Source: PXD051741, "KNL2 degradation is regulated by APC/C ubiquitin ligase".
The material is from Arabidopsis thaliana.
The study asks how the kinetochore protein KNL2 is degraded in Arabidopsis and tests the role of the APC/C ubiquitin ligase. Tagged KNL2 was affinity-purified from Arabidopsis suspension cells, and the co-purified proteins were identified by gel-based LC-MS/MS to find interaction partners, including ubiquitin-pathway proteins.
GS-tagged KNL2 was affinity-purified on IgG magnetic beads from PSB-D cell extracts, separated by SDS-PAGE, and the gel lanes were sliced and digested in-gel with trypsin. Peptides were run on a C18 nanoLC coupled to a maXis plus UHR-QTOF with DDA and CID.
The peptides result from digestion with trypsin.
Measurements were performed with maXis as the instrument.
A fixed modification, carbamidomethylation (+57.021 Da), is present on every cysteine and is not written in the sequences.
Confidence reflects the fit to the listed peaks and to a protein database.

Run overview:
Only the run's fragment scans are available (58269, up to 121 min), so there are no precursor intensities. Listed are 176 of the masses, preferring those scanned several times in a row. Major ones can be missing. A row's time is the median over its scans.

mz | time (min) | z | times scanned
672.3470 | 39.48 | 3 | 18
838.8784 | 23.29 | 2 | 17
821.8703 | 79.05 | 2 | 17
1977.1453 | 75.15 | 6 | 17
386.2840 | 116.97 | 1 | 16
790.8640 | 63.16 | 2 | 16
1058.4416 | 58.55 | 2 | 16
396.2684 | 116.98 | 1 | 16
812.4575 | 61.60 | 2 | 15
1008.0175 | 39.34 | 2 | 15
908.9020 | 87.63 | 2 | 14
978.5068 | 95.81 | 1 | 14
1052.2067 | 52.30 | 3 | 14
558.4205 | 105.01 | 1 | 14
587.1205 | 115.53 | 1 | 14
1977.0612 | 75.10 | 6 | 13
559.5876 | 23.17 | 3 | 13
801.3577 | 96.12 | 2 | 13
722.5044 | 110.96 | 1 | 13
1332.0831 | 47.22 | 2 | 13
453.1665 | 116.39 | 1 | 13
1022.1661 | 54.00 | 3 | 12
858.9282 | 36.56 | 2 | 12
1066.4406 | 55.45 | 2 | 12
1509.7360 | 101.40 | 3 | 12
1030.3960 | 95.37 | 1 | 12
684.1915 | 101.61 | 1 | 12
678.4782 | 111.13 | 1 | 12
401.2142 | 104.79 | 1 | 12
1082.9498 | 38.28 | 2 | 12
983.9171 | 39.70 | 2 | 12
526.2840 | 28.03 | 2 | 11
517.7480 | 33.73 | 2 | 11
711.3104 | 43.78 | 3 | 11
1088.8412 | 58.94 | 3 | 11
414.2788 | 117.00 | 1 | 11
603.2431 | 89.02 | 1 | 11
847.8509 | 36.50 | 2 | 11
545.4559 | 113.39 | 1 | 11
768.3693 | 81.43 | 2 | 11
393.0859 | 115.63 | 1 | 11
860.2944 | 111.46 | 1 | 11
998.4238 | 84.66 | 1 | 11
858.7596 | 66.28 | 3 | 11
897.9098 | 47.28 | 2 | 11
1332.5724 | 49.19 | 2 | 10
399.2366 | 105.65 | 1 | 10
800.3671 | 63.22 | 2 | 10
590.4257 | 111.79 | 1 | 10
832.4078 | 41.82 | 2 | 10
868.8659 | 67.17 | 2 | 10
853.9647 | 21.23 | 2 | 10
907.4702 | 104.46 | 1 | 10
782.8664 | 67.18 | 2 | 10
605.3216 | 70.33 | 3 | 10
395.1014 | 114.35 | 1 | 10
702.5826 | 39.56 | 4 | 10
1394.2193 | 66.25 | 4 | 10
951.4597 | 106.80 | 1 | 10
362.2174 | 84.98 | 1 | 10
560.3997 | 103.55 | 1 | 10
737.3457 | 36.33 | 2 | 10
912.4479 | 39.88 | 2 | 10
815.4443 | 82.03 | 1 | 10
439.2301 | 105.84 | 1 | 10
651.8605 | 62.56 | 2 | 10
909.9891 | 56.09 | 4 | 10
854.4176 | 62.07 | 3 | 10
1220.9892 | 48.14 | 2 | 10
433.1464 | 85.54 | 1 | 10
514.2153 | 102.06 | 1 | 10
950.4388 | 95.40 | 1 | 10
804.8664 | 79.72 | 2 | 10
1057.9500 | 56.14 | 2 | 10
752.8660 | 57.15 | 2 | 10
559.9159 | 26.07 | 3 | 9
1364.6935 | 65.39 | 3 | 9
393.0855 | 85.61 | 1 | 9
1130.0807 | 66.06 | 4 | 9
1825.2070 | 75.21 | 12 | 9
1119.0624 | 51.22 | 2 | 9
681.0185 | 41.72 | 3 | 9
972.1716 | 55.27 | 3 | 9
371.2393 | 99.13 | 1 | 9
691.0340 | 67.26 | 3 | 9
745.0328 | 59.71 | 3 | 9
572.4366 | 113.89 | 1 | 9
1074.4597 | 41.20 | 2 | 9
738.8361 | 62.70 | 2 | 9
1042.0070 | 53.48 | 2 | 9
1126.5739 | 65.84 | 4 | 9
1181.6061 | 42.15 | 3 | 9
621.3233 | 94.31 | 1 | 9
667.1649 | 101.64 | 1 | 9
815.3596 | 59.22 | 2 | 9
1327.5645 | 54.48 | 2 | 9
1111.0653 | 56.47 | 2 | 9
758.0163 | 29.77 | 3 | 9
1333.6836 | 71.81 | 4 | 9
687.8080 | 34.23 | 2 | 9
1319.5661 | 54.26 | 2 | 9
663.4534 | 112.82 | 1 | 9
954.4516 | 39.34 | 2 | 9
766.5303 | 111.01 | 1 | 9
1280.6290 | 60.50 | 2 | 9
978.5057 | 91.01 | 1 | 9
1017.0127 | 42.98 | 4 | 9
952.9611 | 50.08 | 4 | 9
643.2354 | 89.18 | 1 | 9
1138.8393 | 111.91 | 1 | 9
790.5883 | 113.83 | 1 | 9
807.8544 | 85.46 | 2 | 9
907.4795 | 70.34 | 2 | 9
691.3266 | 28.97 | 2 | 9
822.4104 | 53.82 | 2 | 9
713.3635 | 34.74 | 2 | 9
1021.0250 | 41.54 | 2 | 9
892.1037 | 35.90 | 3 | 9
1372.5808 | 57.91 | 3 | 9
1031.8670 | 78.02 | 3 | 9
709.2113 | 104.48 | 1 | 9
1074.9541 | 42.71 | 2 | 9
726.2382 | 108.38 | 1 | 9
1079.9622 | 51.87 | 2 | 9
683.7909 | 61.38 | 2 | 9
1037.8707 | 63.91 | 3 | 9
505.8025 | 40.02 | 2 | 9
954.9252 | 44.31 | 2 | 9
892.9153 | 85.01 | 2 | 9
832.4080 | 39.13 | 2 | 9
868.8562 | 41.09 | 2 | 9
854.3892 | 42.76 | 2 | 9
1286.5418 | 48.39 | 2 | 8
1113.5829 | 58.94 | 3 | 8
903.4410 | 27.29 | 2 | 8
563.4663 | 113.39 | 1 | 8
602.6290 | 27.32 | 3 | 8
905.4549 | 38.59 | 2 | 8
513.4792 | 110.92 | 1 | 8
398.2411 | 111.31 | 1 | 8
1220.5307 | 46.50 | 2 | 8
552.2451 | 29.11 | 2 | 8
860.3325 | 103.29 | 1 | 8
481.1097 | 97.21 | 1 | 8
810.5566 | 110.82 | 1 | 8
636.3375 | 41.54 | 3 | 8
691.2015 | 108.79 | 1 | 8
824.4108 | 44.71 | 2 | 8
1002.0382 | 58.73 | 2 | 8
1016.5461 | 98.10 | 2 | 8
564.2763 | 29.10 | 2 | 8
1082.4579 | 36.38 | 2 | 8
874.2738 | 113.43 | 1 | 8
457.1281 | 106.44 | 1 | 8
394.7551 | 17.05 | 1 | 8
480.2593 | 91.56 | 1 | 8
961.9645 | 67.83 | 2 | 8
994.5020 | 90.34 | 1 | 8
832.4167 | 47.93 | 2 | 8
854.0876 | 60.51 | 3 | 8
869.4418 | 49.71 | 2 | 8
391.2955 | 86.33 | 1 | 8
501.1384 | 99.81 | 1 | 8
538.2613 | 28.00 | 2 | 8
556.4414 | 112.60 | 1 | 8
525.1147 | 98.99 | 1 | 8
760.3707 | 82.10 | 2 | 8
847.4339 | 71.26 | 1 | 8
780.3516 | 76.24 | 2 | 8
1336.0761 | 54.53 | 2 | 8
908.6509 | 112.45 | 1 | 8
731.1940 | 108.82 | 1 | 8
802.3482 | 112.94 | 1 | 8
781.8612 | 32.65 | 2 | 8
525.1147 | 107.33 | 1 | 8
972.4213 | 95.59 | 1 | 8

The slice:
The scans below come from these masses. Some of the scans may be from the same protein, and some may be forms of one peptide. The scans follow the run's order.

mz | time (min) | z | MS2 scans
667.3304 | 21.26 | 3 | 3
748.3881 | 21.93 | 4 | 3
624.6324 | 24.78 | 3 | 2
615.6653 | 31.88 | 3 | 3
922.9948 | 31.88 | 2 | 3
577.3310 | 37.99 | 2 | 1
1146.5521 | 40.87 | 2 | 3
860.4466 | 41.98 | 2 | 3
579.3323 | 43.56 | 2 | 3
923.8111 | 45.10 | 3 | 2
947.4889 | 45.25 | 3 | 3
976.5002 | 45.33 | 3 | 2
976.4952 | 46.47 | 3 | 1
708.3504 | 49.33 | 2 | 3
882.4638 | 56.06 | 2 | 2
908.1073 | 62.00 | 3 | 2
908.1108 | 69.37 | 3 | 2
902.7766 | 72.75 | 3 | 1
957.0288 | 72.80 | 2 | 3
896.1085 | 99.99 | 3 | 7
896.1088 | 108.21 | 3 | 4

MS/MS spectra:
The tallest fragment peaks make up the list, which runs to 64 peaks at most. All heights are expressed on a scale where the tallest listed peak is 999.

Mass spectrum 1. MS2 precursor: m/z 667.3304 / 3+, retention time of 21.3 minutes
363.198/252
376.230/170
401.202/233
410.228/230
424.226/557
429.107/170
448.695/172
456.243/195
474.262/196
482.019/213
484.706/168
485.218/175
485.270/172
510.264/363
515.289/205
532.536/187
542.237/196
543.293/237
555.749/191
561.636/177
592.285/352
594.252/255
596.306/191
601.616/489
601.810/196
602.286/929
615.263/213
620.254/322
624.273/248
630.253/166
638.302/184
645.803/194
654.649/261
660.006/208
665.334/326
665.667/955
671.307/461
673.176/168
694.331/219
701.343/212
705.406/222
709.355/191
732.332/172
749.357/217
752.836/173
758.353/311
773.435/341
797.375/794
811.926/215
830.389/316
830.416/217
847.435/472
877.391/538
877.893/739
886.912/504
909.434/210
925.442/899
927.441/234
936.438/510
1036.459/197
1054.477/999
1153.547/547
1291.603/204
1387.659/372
Fragment ions: [(1054.48, "y9"), (925.44, "y8"), (797.38, "y7"), (877.89, "y15-H2O++"), (424.23, "b7++"), (1153.55, "y10"), (936.44, "y16++"), (886.91, "y15++"), (847.44, "b7"), (1387.66, "y12"), (510.26, "y4"), (758.35, "y13++"), (363.20, "y3"), (927.44, "y16-H2O++"), (694.33, "y12++"), (830.42, "b7-NH3"), (749.36, "y13-H2O++"), (701.34, "b12-H2O++"), (1036.46, "y9-H2O"), (645.80, "y11++"), (596.31, "b5-NH3"), (485.27, "b4")]
Call: KVQEQPHVEQESAFSTR
Estimated confidence: confident, 99%
From: 65-kDa microtubule-associated protein 1 (MAP65-1, Q9FLP0)

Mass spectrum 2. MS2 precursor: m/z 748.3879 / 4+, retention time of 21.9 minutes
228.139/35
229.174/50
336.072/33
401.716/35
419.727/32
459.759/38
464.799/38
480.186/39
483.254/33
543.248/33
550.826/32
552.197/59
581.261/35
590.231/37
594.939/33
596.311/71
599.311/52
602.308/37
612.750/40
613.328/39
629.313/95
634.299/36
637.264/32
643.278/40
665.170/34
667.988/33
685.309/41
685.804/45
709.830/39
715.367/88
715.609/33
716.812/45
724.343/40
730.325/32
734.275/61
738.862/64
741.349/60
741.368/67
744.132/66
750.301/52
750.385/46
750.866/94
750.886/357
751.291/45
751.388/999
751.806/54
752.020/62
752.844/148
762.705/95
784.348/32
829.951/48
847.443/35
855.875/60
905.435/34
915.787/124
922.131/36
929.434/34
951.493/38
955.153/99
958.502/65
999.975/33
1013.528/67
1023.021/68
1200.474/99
Fragment ions: [(715.37, "y20+++"), (1023.02, "y19++"), (744.13, "parent-NH3++++"), (958.50, "y18++"), (829.95, "y16++"), (613.33, "b5"), (602.31, "b10++"), (847.44, "b7")]
Call: KVQEQPHVEQESAFSTRPSPARPVSAK
Estimated confidence: tentative, 60%
Alternatives: something unlisted, tentative, 40%
From: 65-kDa microtubule-associated protein 1 (MAP65-1, Q9FLP0), if the peptide is right

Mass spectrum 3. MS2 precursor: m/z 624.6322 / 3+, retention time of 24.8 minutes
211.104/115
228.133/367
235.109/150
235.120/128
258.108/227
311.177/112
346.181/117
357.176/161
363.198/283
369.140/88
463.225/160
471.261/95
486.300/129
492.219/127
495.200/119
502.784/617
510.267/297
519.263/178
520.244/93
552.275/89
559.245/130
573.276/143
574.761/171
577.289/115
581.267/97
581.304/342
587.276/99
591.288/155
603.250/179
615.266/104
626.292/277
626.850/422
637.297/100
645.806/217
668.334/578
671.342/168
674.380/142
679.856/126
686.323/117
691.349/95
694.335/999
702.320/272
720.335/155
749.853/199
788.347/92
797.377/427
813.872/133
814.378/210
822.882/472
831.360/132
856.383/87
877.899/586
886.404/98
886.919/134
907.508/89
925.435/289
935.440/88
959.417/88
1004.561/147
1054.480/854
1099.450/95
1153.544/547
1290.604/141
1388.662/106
Against scan 1, this peptide measures about 128.09 Da lighter. The peaks in common include that scan's y4, y7, y8, y9, y10, y11++, y12++ and y15++. Shifted by that mass: scan 1's b4 to 357.18 (b3 here).
Fragment ions: [(694.34, "y12++"), (1054.48, "y9"), (877.90, "y15-H2O++"), (668.33, "y6"), (1153.54, "y10"), (822.88, "y14++"), (797.38, "y7"), (228.13, "b2"), (581.30, "y5"), (510.27, "y4"), (925.44, "y8"), (363.20, "y3"), (702.32, "b6-NH3"), (258.11, "internal QE"), (645.81, "y11++"), (814.38, "y14-H2O++ 13C"), (749.85, "y13-NH3++"), (357.18, "b3"), (463.23, "y8++"), (591.29, "internal PHVEQ"), (235.11, "internal FS"), (1290.60, "y11"), (886.92, "y15++"), (813.87, "y14-H2O++"), (235.12, "internal PH"), (492.22, "internal EQPH"), (211.10, "b2-NH3"), (637.30, "b11-H2O++")]
Call: VQEQPHVEQESAFSTR
Estimated confidence: confident, 99%
From: 65-kDa microtubule-associated protein 1 (MAP65-1, Q9FLP0)

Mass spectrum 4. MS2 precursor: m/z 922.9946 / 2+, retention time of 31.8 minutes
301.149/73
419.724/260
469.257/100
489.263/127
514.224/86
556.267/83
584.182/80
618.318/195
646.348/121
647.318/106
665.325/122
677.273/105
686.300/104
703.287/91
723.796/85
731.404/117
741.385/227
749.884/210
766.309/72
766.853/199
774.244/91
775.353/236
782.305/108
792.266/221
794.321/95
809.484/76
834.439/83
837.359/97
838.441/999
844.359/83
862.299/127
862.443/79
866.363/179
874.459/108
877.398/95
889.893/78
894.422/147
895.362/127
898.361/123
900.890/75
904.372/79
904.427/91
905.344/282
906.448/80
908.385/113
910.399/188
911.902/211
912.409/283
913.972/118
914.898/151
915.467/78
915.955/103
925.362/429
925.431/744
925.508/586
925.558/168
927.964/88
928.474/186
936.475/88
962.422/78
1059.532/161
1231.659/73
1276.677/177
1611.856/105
Fragment ions: [(741.39, "b14-NH3++"), (749.88, "b14++"), (1611.86, "b15"), (1231.66, "y12")]
Call: ETLNRPAAPTNYVAISK
Estimated confidence: tentative, 60%
Alternatives: something unlisted, tentative, 40%
From: 65-kDa microtubule-associated protein 1 (MAP65-1, Q9FLP0), if the peptide is right

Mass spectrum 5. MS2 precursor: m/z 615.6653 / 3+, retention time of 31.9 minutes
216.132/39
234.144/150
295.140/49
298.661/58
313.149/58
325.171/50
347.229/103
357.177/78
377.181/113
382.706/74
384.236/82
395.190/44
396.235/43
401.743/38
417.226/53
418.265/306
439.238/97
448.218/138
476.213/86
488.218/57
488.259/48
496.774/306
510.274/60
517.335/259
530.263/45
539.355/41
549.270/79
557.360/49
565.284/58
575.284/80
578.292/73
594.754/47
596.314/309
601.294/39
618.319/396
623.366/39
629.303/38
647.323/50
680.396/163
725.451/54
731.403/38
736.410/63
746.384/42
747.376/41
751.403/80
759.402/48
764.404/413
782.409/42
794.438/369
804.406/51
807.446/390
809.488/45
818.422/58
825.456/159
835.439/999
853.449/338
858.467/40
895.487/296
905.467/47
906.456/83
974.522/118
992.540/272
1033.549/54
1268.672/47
Fragment ions: [(835.44, "b8-H2O"), (764.40, "b7-H2O"), (794.44, "y7"), (853.45, "b8"), (596.31, "b5-H2O"), (496.77, "y9++"), (418.27, "y4"), (895.49, "y8"), (992.54, "y9"), (517.34, "y5"), (680.40, "y6"), (825.46, "a8"), (234.14, "y2"), (448.22, "internal NYVA"), (974.52, "y9-H2O"), (377.18, "internal NYV"), (347.23, "y3"), (439.24, "y8-H2O++"), (476.21, "internal PTNY"), (384.24, "internal LNR"), (575.28, "internal PTNYV"), (751.40, "y14++"), (382.71, "b7-H2O++"), (298.66, "b5-H2O++"), (313.15, "internal PTN"), (1033.55, "b10-H2O"), (295.14, "internal PTN-H2O"), (488.26, "y9-NH3++"), (396.24, "internal RPAA"), (782.41, "b7"), (858.47, "y16++"), (216.13, "y2-H2O")]
Call: ETLNRPAAPTNYVAISK
Estimated confidence: confident, 99%
From: 65-kDa microtubule-associated protein 1 (MAP65-1, Q9FLP0)

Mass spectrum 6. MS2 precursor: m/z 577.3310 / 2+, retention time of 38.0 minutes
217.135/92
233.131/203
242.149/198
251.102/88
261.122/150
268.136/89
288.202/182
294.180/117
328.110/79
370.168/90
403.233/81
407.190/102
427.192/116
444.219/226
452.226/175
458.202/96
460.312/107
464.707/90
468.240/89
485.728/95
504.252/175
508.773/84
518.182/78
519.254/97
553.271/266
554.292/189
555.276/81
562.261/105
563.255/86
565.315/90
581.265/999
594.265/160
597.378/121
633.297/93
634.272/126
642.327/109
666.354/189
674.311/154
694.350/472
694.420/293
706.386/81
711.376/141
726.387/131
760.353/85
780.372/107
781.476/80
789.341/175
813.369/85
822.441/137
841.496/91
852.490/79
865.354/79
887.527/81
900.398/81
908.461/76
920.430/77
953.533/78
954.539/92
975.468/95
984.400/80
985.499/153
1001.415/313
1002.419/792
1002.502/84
Fragment ions: [(694.35, "b7"), (694.42, "y6"), (666.35, "a7"), (597.38, "y5"), (460.31, "y4"), (954.54, "y9 13C"), (852.49, "y8"), (953.53, "y9")]
Call: VTTASPHSLLK
Estimated confidence: leaning, 70%
Alternatives: something unlisted, doubtful, 30%
From: Kinetochore-associated protein KNL-2 homolog (KNL2, F4KCE9), if the peptide is right

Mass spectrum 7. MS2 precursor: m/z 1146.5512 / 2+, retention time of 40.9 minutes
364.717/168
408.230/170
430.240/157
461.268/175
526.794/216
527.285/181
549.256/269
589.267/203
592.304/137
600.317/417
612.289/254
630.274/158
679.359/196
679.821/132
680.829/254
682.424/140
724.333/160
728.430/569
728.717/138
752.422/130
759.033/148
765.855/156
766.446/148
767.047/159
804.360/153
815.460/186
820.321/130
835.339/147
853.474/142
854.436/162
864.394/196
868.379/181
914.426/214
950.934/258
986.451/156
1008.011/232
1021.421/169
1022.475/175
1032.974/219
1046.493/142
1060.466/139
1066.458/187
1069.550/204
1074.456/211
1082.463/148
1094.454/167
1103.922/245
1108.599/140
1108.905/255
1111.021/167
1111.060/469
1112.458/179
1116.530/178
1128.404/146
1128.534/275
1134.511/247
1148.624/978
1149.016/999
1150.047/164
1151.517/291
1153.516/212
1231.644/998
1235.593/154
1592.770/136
Fragment ions: -
Call: none found

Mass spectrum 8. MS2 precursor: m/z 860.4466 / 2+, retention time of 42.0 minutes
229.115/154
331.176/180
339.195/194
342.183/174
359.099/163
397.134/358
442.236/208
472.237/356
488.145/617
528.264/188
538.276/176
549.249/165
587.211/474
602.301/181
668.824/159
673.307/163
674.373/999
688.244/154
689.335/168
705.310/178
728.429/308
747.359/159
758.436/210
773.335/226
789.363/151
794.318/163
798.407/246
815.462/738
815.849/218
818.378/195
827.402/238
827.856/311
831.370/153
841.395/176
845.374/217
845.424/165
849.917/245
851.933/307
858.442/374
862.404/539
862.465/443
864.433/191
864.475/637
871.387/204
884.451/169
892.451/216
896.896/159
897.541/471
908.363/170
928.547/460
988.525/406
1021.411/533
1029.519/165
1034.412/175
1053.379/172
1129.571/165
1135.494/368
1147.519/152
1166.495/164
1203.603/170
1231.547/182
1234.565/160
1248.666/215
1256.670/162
Fragment ions: [(472.24, "b4"), (851.93, "parent-NH3++"), (1248.67, "y10"), (758.44, "y6"), (602.30, "b10++"), (538.28, "b9++"), (1203.60, "b10"), (747.36, "b6")]
Call: KLDDFQSQLQELQK
Estimated confidence: fairly confident, 90%
From: 65-kDa microtubule-associated protein 1 (MAP65-1, Q9FLP0)

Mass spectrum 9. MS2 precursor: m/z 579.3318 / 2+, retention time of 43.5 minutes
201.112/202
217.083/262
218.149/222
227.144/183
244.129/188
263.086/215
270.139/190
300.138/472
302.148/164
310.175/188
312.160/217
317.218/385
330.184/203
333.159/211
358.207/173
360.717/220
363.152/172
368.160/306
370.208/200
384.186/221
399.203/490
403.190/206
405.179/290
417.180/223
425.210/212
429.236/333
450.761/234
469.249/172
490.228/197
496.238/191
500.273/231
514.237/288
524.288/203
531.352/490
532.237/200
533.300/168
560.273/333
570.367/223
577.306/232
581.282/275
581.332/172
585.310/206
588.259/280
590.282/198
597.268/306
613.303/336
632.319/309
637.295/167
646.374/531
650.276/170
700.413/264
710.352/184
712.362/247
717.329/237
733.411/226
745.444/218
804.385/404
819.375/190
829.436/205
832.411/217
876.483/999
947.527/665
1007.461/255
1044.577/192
Fragment ions: [(876.48, "y8"), (947.53, "y9"), (646.37, "y6"), (531.35, "y5"), (399.20, "internal PAMV"), (300.14, "internal PAM"), (317.22, "y3"), (429.24, "internal VDTL"), (417.18, "internal AMVD"), (218.15, "y2"), (745.44, "y7"), (1044.58, "y10"), (710.35, "b7-H2O")]
Call: IPAMVDTLVAK
Estimated confidence: confident, 99%
From: 65-kDa microtubule-associated protein 1 (MAP65-1, Q9FLP0)

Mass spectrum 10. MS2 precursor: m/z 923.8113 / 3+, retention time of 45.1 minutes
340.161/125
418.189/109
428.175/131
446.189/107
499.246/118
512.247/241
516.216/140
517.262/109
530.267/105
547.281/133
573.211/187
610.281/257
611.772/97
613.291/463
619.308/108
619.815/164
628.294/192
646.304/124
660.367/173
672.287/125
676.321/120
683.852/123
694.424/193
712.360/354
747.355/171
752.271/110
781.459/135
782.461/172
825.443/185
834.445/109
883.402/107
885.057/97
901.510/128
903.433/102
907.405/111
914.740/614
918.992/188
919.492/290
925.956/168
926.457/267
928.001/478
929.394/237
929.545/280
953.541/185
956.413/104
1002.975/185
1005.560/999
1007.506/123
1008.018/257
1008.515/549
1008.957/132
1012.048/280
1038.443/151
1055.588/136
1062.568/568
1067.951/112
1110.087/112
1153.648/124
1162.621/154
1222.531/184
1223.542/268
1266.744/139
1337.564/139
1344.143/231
Fragment ions: [(1062.57, "y20++"), (1012.05, "y19++"), (694.42, "y6"), (628.29, "b7-H2O"), (953.54, "y9"), (747.36, "b8"), (1162.62, "y22++"), (1266.74, "y12"), (781.46, "y7"), (428.18, "b5-H2O"), (646.30, "b7"), (1153.65, "y11"), (446.19, "b5")]
Call: SATGESLTSEQQNGLLVTTASPHSLLK
Estimated confidence: fairly confident, 90%
From: Kinetochore-associated protein KNL-2 homolog (KNL2, F4KCE9)

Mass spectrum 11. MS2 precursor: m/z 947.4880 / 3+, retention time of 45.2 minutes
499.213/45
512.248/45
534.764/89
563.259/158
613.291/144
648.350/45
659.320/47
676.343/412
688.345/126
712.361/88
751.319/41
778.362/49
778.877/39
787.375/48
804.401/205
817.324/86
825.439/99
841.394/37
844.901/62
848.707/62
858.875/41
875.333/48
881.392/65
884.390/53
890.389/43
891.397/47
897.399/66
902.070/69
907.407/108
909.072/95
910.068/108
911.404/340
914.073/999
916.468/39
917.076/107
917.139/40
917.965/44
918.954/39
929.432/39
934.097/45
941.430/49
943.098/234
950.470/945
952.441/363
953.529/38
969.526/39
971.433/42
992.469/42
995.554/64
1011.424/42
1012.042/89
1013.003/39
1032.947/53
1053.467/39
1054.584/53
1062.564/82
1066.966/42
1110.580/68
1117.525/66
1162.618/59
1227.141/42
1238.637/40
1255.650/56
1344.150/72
Compared with scan 10, the neutral mass is about 71.03 Da heavier. Shared peaks include scan 10's y9, y19++, y20++ and y22++.
Fragment ions: [(1012.04, "y19++"), (1062.56, "y20++"), (1110.58, "y21-NH3++"), (1162.62, "y22++"), (1255.65, "y24++"), (1054.58, "y10"), (499.21, "b6-H2O"), (1227.14, "y23++"), (953.53, "y9")]
Call: ASATGESLTSEQQNGLLVTTASPHSLLK
Estimated confidence: fairly confident, 85%
Alternatives: something unlisted, doubtful, 15%
From: Kinetochore-associated protein KNL-2 homolog (KNL2, F4KCE9)

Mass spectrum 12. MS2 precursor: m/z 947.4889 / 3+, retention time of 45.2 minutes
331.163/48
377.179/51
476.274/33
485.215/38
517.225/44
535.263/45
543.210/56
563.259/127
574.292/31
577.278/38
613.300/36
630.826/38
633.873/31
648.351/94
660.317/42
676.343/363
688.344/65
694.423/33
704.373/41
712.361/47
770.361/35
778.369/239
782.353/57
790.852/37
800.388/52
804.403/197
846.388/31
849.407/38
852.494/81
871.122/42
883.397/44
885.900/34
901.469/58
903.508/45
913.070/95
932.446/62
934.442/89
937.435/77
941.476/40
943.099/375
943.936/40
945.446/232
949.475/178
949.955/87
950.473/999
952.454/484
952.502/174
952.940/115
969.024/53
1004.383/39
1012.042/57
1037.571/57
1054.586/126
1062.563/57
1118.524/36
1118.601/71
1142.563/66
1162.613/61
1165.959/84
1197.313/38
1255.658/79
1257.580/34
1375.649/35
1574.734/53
Same precursor as scan 11 and at about the same time. The peaks in common include that scan's y10, y19++, y20++ and y24++.
Fragment ions: [(1054.59, "y10"), (852.49, "y8"), (1255.66, "y24++"), (1062.56, "y20++"), (1012.04, "y19++"), (1574.73, "b16"), (331.16, "b4"), (517.23, "b6"), (871.12, "y25+++"), (694.42, "y6"), (633.87, "y12++")]
Call: ASATGESLTSEQQNGLLVTTASPHSLLK
Estimated confidence: fairly confident, 90%
From: Kinetochore-associated protein KNL-2 homolog (KNL2, F4KCE9)

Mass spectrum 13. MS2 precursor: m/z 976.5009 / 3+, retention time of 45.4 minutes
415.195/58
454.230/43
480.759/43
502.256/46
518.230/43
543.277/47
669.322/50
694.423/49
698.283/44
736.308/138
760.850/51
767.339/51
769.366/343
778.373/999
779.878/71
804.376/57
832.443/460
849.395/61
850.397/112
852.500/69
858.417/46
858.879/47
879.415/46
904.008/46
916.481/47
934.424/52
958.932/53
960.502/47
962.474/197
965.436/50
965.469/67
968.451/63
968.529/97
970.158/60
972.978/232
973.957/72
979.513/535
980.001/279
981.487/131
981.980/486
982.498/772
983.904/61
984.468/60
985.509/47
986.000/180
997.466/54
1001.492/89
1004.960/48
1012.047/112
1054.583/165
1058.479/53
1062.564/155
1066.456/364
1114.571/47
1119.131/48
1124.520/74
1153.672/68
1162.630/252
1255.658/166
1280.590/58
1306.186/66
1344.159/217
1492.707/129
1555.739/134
Compared with scan 12, this peptide measures about 87.04 Da heavier. Recurring here: scan 12's y6, y8, y10, y19++, y20++ and y24++.
Fragment ions: [(1162.63, "y22++"), (1255.66, "y24++"), (1054.58, "y10"), (1062.56, "y20++"), (1012.05, "y19++"), (968.53, "y18++"), (852.50, "y8"), (1153.67, "y11"), (1306.19, "y25++"), (804.38, "b9"), (694.42, "y6"), (1119.13, "y21++"), (904.01, "y17++")]
Call: SASATGESLTSEQQNGLLVTTASPHSLLK
Estimated confidence: fairly confident, 90%
From: Kinetochore-associated protein KNL-2 homolog (KNL2, F4KCE9)

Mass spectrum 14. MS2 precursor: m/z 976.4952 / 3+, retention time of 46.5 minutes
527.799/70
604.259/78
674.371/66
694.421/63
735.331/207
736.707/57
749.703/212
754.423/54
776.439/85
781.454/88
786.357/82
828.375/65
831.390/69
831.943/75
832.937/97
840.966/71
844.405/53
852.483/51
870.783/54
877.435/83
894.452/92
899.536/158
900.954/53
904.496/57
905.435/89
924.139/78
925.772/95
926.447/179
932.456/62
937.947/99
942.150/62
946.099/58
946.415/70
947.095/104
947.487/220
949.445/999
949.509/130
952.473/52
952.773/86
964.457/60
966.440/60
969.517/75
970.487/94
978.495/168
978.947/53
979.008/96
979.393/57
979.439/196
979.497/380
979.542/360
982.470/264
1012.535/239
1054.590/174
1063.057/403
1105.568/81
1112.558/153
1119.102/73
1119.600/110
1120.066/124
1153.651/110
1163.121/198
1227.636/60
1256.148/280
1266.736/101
Same precursor as scan 13. Recurring here: scan 13's y6, y8, y10 and y11.
Fragment ions: [(947.49, "y28+++"), (1054.59, "y10"), (1119.60, "y21++ 13C"), (1153.65, "y11"), (1266.74, "y12"), (970.49, "parent-H2O+++"), (905.44, "b10"), (781.45, "y7"), (786.36, "b9-H2O"), (604.26, "b7"), (1119.10, "y21++"), (527.80, "y10++"), (694.42, "y6"), (852.48, "y8")]
Call: SASATGESLTSEQQNGLLVTTASPHSLLK
Estimated confidence: fairly confident, 90%
From: Kinetochore-associated protein KNL-2 homolog (KNL2, F4KCE9)

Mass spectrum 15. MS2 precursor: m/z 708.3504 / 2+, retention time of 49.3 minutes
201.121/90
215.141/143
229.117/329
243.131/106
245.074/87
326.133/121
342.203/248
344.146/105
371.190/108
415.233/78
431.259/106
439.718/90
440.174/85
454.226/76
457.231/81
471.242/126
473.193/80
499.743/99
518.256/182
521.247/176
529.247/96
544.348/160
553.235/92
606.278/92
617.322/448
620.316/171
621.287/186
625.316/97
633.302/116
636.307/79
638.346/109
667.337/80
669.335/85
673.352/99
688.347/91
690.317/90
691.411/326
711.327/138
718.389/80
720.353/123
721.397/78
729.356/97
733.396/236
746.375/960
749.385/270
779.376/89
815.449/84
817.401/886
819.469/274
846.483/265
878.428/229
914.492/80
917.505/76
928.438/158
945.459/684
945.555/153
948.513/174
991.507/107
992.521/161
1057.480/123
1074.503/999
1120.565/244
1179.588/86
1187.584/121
Fragment ions: [(1074.50, "y9"), (817.40, "y7"), (945.46, "y8"), (617.32, "y5"), (229.12, "b2"), (342.20, "b3"), (518.26, "y4"), (928.44, "y8-NH3"), (471.24, "b4"), (1057.48, "y9-NH3"), (1187.58, "y10"), (326.13, "internal EVD-H2O"), (371.19, "internal IEQ"), (243.13, "internal IE"), (344.15, "internal EVD"), (529.25, "y9-NH3++"), (201.12, "a2"), (457.23, "internal EVEV")]
Call: DLIEQAEVEVDR
Estimated confidence: confident, 99%
From: 65-kDa microtubule-associated protein 1 (MAP65-1, Q9FLP0) (or a close relative)

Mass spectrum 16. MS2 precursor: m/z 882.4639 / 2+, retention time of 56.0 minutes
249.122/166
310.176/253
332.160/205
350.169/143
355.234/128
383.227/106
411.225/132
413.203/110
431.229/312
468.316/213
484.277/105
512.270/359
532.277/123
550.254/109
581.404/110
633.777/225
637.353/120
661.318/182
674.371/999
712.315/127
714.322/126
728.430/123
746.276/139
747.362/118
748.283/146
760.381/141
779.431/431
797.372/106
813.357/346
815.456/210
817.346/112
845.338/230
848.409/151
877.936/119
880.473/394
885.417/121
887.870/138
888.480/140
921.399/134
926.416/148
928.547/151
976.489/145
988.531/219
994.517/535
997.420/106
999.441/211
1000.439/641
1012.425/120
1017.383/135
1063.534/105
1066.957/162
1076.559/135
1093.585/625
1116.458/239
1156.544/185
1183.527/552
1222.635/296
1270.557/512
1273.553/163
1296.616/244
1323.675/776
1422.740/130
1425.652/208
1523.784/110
Fragment ions: [(1183.53, "y9"), (1222.64, "b10-H2O"), (310.18, "y2"), (1296.62, "y10"), (468.32, "b4"), (926.42, "y7"), (760.38, "y12-H2O++"), (637.35, "y5"), (581.40, "b5"), (797.37, "y6")]
Call: LLLQIEQECLDVYK
Estimated confidence: fairly confident, 90%
From: 65-kDa microtubule-associated protein 1 (MAP65-1, Q9FLP0)

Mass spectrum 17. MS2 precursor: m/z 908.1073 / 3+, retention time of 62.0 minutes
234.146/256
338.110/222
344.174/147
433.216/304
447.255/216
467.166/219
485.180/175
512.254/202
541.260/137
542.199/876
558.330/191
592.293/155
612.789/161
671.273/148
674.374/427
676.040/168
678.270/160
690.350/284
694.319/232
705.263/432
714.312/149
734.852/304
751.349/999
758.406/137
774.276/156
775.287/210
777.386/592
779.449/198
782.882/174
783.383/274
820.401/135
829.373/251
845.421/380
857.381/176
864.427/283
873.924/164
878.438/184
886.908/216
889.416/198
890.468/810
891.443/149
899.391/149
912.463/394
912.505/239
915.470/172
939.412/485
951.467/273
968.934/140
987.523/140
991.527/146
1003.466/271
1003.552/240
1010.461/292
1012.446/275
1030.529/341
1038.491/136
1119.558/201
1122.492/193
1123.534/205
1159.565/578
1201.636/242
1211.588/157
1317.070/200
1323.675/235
Fragment ions: [(1159.57, "b11"), (939.41, "y8"), (1030.53, "b10"), (234.15, "y2"), (1123.53, "y10"), (558.33, "b5")]
Call: IMSLIDSGNVEPTELLADM[+15.9949]DSQISK
Estimated confidence: fairly confident, 90%
From: 65-kDa microtubule-associated protein 1 (MAP65-1, Q9FLP0)

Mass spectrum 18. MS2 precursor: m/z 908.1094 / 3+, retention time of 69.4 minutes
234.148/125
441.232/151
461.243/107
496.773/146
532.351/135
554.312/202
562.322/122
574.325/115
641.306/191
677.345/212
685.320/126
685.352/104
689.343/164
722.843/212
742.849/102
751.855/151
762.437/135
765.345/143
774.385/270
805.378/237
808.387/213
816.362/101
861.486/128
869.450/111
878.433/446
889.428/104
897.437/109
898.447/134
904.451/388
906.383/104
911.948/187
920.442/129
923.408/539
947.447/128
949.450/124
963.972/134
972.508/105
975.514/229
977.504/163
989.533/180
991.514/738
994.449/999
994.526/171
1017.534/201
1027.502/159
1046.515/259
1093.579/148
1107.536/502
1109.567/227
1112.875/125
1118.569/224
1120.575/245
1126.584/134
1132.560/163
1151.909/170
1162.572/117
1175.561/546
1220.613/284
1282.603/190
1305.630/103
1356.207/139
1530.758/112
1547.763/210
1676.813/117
Fragment ions: [(994.45, "y9"), (1175.56, "b11"), (923.41, "y8"), (1107.54, "y10"), (1220.61, "y11"), (774.39, "y14++"), (1046.52, "b10"), (808.39, "y7"), (677.35, "y6"), (1547.76, "y14"), (689.34, "b6"), (441.23, "internal PTEL"), (947.45, "b9"), (234.15, "y2"), (562.32, "y5"), (1676.81, "y15"), (574.33, "b5"), (1530.76, "y14-NH3"), (461.24, "b4"), (906.38, "y8-NH3")]
Call: IM[+15.9949]SLIDSGNVEPTELLADMDSQISK
Estimated confidence: confident, 99%
From: 65-kDa microtubule-associated protein 1 (MAP65-1, Q9FLP0)

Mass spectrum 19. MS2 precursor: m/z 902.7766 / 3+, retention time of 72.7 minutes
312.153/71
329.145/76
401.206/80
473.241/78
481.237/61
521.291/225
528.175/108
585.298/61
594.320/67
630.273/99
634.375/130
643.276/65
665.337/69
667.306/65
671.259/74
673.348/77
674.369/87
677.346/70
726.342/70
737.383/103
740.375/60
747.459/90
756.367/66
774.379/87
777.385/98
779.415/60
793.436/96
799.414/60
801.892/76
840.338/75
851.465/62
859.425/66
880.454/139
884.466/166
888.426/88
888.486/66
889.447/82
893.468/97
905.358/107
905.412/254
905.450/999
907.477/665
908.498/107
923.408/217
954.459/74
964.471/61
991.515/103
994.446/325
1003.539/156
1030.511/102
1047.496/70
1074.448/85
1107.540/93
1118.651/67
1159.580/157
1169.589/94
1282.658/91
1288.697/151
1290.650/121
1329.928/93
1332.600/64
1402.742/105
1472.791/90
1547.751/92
Relative to scan 17, this peptide measures about 15.99 Da lighter. The peaks in common include that scan's b10 and b11. Moved by the same mass: that scan's y8 to 923.41, y10 to 1107.54.
Fragment ions: [(994.45, "y9"), (905.41, "y8-H2O"), (923.41, "y8"), (1159.58, "b11"), (1030.51, "b10"), (1107.54, "y10"), (1547.75, "y14"), (888.43, "y16++"), (774.38, "y14++"), (673.35, "b6"), (677.35, "y6"), (1332.60, "y12-NH3"), (799.41, "b8-H2O")]
Call: IMSLIDSGNVEPTELLADMDSQISK
Estimated confidence: fairly confident, 90%
From: 65-kDa microtubule-associated protein 1 (MAP65-1, Q9FLP0)
Likely also present: DTLANDGLQQLISSLSK (2+, m/z 901.98): y5 521.29, b6 630.27, y6 634.38, y7 747.46, b12 1282.66, y12 1288.70, y13 1402.74

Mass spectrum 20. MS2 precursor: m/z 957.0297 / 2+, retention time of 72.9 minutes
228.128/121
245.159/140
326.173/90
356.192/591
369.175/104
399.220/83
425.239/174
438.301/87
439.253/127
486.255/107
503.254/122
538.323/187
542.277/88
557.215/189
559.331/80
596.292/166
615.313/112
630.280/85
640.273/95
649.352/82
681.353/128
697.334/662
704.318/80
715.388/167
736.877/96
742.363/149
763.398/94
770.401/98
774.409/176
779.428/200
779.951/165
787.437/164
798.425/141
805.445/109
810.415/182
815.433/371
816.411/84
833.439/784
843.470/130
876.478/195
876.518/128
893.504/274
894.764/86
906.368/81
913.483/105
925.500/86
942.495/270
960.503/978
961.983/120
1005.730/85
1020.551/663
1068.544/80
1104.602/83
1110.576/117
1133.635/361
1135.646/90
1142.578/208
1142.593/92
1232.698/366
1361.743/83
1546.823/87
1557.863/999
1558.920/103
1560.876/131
Fragment ions: [(1557.86, "y13"), (1020.55, "y8"), (697.33, "y5"), (356.19, "b3"), (1232.70, "y10"), (1133.64, "y9"), (893.50, "b8"), (779.43, "y13++"), (876.48, "b8-NH3"), (538.32, "internal PVEVL"), (810.42, "y6"), (425.24, "internal PVEV"), (843.47, "y14++"), (681.35, "b6"), (439.25, "internal EVLP"), (763.40, "b7-NH3"), (326.17, "internal PVE"), (1361.74, "y11")]
Call: NLQPVEVLPLLPYFDR
Estimated confidence: confident, 99%
From: Protein PAF1 homolog (VIP2, F4HQA1)

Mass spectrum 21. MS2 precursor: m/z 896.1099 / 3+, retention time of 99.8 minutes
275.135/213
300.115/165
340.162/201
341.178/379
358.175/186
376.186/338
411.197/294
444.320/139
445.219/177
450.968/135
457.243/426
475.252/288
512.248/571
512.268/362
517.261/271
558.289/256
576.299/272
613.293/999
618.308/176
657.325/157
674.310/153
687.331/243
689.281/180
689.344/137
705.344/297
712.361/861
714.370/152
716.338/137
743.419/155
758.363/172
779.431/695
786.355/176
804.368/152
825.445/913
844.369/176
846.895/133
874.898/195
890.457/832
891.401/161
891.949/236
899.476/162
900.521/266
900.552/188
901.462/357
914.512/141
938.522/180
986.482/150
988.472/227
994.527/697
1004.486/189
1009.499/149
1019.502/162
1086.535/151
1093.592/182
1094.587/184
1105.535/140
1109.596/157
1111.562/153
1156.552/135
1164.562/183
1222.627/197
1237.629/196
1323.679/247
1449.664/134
Fragment ions: [(613.29, "y6"), (825.45, "y8"), (712.36, "y7"), (512.25, "y5"), (341.18, "b4-H2O"), (411.20, "y4"), (517.26, "b6"), (340.16, "y3"), (1004.49, "b11"), (1164.56, "y23++"), (938.52, "y9"), (618.31, "b7"), (786.36, "b9-H2O"), (891.40, "b10"), (657.33, "b8-H2O"), (1109.60, "y11"), (804.37, "b9"), (986.48, "b11-H2O"), (1105.54, "b12"), (1449.66, "b15")]
Call: VTSASATGESLTSEQQNGLLVTTASPH
Estimated confidence: confident, 99%
From: Kinetochore-associated protein KNL-2 homolog (KNL2, F4KCE9)

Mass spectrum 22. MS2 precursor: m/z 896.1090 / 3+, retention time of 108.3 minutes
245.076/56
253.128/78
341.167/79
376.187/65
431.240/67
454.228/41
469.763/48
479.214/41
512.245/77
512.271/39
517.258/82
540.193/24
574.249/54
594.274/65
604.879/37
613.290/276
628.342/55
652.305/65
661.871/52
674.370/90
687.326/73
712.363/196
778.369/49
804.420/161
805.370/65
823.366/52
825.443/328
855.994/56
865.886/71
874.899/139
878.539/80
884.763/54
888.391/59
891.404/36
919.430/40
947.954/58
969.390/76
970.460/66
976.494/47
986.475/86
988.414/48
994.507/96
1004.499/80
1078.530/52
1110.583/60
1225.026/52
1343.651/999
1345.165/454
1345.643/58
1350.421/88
Same precursor as scan 21, but 9 min later. The peaks in common include scan 21's b6, b10, b11, y5, y6, y7 and y8.
Fragment ions: [(1343.65, "parent++"), (825.44, "y8"), (613.29, "y6"), (712.36, "y7"), (986.48, "b11-H2O"), (517.26, "b6"), (1004.50, "b11"), (253.13, "y2"), (512.25, "y5"), (469.76, "y9++"), (976.49, "a11"), (891.40, "b10")]
Call: VTSASATGESLTSEQQNGLLVTTASPH
Estimated confidence: fairly confident, 90%
From: Kinetochore-associated protein KNL-2 homolog (KNL2, F4KCE9)

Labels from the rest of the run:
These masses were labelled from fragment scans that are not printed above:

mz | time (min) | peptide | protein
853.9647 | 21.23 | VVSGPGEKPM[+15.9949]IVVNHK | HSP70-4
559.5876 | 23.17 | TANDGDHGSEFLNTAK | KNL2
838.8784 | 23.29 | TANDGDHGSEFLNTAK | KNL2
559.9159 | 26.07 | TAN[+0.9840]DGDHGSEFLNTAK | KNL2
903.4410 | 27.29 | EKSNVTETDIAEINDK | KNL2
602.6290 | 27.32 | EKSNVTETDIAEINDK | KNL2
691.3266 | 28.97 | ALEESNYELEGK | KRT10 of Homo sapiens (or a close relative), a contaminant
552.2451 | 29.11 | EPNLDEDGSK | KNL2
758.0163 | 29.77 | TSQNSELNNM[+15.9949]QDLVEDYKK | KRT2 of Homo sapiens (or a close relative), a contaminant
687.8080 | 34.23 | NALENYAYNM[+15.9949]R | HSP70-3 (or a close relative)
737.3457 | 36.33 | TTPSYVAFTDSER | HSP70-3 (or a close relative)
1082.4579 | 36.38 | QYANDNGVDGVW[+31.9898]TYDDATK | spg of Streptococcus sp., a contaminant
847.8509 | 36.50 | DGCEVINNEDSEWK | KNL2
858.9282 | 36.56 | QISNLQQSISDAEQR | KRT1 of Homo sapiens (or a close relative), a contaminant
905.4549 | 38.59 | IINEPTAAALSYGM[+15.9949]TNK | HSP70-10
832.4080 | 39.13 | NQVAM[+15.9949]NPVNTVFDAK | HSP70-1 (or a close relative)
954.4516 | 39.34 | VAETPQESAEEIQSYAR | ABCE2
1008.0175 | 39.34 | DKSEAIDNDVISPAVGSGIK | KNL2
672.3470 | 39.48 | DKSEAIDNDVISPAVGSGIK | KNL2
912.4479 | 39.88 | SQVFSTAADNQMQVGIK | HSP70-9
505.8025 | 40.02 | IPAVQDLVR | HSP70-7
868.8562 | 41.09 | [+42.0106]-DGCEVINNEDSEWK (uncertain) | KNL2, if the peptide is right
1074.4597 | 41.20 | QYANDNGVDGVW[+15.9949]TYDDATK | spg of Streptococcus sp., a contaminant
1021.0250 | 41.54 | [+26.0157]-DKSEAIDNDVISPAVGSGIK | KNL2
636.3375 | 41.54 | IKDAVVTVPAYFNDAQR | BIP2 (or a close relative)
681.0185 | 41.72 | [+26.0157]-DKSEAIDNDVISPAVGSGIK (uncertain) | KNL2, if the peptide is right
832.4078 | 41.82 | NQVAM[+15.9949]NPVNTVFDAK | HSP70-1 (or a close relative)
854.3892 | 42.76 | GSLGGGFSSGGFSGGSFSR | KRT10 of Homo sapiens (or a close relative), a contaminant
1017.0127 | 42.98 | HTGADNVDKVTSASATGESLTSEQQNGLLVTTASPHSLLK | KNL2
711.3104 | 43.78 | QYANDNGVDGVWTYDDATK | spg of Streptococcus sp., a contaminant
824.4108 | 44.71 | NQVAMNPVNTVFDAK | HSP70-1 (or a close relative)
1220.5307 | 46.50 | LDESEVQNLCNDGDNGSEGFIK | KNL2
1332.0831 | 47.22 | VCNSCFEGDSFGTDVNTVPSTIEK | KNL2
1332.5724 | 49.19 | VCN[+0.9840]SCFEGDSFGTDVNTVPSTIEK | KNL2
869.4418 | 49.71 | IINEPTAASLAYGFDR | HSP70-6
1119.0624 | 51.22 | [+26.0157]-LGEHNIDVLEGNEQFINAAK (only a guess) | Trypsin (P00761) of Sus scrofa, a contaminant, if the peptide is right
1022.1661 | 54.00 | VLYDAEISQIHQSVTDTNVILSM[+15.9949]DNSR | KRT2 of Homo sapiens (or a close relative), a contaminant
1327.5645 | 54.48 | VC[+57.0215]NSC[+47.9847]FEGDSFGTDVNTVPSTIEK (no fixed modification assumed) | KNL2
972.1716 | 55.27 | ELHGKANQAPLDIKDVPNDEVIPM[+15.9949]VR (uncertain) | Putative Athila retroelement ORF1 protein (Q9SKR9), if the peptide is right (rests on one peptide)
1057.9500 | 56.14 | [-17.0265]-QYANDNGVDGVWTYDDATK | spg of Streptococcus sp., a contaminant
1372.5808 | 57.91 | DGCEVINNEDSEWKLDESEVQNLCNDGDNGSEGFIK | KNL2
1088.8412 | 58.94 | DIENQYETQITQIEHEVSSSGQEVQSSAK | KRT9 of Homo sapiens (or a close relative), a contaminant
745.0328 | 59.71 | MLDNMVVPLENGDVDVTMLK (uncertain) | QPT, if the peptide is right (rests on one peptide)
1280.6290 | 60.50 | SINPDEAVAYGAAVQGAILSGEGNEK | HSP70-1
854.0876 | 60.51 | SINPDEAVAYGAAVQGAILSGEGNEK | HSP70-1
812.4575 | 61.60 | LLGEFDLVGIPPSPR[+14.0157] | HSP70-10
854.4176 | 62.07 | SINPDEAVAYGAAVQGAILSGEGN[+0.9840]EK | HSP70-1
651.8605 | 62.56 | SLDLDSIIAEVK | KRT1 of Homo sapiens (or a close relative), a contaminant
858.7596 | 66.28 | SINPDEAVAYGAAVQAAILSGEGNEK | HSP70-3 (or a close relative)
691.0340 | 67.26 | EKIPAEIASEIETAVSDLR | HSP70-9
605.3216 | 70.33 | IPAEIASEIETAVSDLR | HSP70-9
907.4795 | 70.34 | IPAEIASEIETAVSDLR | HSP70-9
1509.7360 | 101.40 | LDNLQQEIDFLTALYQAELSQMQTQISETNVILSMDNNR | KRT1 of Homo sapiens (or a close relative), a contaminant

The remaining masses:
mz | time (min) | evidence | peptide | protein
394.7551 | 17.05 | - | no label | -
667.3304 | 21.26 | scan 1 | KVQEQPHVEQESAFSTR | MAP65-1
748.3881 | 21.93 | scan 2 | KVQEQPHVEQESAFSTRPSPARPVSAK (uncertain) | MAP65-1, if the peptide is right
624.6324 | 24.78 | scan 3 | VQEQPHVEQESAFSTR | MAP65-1
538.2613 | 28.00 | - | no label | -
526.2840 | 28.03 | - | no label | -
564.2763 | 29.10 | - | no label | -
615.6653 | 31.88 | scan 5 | ETLNRPAAPTNYVAISK | MAP65-1
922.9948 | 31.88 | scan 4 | ETLNRPAAPTNYVAISK (uncertain) | MAP65-1, if the peptide is right
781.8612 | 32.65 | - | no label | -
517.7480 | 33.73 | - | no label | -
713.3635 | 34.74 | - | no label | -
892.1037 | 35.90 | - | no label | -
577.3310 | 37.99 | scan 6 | VTTASPHSLLK (uncertain) | KNL2, if the peptide is right
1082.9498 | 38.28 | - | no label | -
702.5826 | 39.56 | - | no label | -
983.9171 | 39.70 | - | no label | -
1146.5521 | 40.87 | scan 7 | no label | -
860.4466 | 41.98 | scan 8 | KLDDFQSQLQELQK | MAP65-1
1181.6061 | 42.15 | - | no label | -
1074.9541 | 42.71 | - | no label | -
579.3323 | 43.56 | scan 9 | IPAMVDTLVAK | MAP65-1
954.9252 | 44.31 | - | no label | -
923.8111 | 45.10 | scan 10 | SATGESLTSEQQNGLLVTTASPHSLLK | KNL2
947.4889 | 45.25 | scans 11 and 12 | ASATGESLTSEQQNGLLVTTASPHSLLK | KNL2
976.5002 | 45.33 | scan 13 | SASATGESLTSEQQNGLLVTTASPHSLLK | KNL2
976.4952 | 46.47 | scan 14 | SASATGESLTSEQQNGLLVTTASPHSLLK | KNL2
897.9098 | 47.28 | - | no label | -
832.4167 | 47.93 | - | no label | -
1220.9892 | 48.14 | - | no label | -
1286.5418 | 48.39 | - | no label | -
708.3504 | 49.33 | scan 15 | DLIEQAEVEVDR | MAP65-1 (or a close relative)
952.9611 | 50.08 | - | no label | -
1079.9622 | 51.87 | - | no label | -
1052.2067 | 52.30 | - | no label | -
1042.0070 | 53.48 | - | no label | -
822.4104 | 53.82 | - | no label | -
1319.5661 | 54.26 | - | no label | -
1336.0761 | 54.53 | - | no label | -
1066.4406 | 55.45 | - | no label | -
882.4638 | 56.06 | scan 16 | LLLQIEQECLDVYK | MAP65-1
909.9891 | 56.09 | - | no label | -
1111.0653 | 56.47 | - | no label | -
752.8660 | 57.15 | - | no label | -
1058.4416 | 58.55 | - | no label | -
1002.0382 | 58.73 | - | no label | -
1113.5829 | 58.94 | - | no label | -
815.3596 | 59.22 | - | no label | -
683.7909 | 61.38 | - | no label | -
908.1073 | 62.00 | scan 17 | IMSLIDSGNVEPTELLADM[+15.9949]DSQISK | MAP65-1
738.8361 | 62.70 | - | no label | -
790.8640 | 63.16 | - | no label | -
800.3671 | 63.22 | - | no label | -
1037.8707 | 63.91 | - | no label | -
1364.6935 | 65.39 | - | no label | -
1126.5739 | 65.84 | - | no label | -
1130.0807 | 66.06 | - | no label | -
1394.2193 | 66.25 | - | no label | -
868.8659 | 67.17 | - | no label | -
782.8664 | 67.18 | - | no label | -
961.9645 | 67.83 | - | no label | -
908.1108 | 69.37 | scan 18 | IM[+15.9949]SLIDSGNVEPTELLADMDSQISK | MAP65-1
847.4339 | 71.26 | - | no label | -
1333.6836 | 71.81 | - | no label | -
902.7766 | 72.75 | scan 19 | IMSLIDSGNVEPTELLADMDSQISK | MAP65-1
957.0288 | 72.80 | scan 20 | NLQPVEVLPLLPYFDR | VIP2
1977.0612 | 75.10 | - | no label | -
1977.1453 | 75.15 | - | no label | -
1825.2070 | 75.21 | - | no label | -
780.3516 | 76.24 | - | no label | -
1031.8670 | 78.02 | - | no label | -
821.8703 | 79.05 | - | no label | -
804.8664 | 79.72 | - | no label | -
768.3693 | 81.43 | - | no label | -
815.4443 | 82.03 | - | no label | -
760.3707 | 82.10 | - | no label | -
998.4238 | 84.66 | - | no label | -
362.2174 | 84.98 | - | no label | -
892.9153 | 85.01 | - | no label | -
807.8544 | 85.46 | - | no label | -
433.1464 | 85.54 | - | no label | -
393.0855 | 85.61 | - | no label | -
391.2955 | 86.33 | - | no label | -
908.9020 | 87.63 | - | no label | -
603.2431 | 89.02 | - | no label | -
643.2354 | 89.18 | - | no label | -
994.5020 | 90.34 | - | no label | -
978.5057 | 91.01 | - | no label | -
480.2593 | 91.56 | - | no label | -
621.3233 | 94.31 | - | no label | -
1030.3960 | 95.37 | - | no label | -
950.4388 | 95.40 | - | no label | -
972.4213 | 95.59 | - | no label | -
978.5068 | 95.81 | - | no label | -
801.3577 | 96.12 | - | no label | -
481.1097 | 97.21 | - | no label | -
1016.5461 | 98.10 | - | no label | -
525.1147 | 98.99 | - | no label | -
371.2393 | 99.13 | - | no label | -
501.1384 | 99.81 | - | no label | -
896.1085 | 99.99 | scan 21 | VTSASATGESLTSEQQNGLLVTTASPH | KNL2
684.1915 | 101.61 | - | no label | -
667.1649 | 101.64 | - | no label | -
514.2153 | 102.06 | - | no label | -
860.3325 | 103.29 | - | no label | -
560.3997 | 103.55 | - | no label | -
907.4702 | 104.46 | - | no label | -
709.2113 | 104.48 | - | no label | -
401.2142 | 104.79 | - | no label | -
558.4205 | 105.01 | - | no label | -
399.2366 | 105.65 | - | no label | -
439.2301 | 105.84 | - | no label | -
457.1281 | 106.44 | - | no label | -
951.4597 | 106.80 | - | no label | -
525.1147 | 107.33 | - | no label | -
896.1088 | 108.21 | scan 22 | VTSASATGESLTSEQQNGLLVTTASPH | KNL2
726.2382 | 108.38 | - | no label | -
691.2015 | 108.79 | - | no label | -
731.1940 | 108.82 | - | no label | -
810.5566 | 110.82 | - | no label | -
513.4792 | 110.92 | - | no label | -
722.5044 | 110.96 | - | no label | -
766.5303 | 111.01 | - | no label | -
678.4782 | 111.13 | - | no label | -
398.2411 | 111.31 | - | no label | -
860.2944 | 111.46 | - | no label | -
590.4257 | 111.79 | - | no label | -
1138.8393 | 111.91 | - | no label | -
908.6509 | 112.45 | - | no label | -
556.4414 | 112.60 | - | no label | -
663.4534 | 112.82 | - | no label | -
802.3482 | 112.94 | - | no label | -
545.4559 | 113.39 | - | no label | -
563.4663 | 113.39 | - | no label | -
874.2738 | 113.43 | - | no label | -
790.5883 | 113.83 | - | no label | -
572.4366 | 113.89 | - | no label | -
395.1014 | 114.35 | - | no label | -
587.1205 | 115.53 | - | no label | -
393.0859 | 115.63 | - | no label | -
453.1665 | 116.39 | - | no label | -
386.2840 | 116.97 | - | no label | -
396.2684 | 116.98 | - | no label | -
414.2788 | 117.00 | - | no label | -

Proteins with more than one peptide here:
- Scans 1, 3, 5, 8, 9, 15, 16, 17, 18 and 19: 8 peptides of 65-kDa microtubule-associated protein 1 (MAP65-1, Q9FLP0). These scans cover residues 40-53, 159-172, 294-305, 345-369, 430-440, 485-501 and 551-567 of its 587 residues. 1 of the peptides could also come from a close relative. Scans 2 and 4 may belong here too.
- Scans 10, 11, 12, 13, 14, 21 and 22: 4 peptides of Kinetochore-associated protein KNL-2 homolog (KNL2, F4KCE9). These scans cover residues 302-332 of its 598 residues. Scan 6 may belong here too.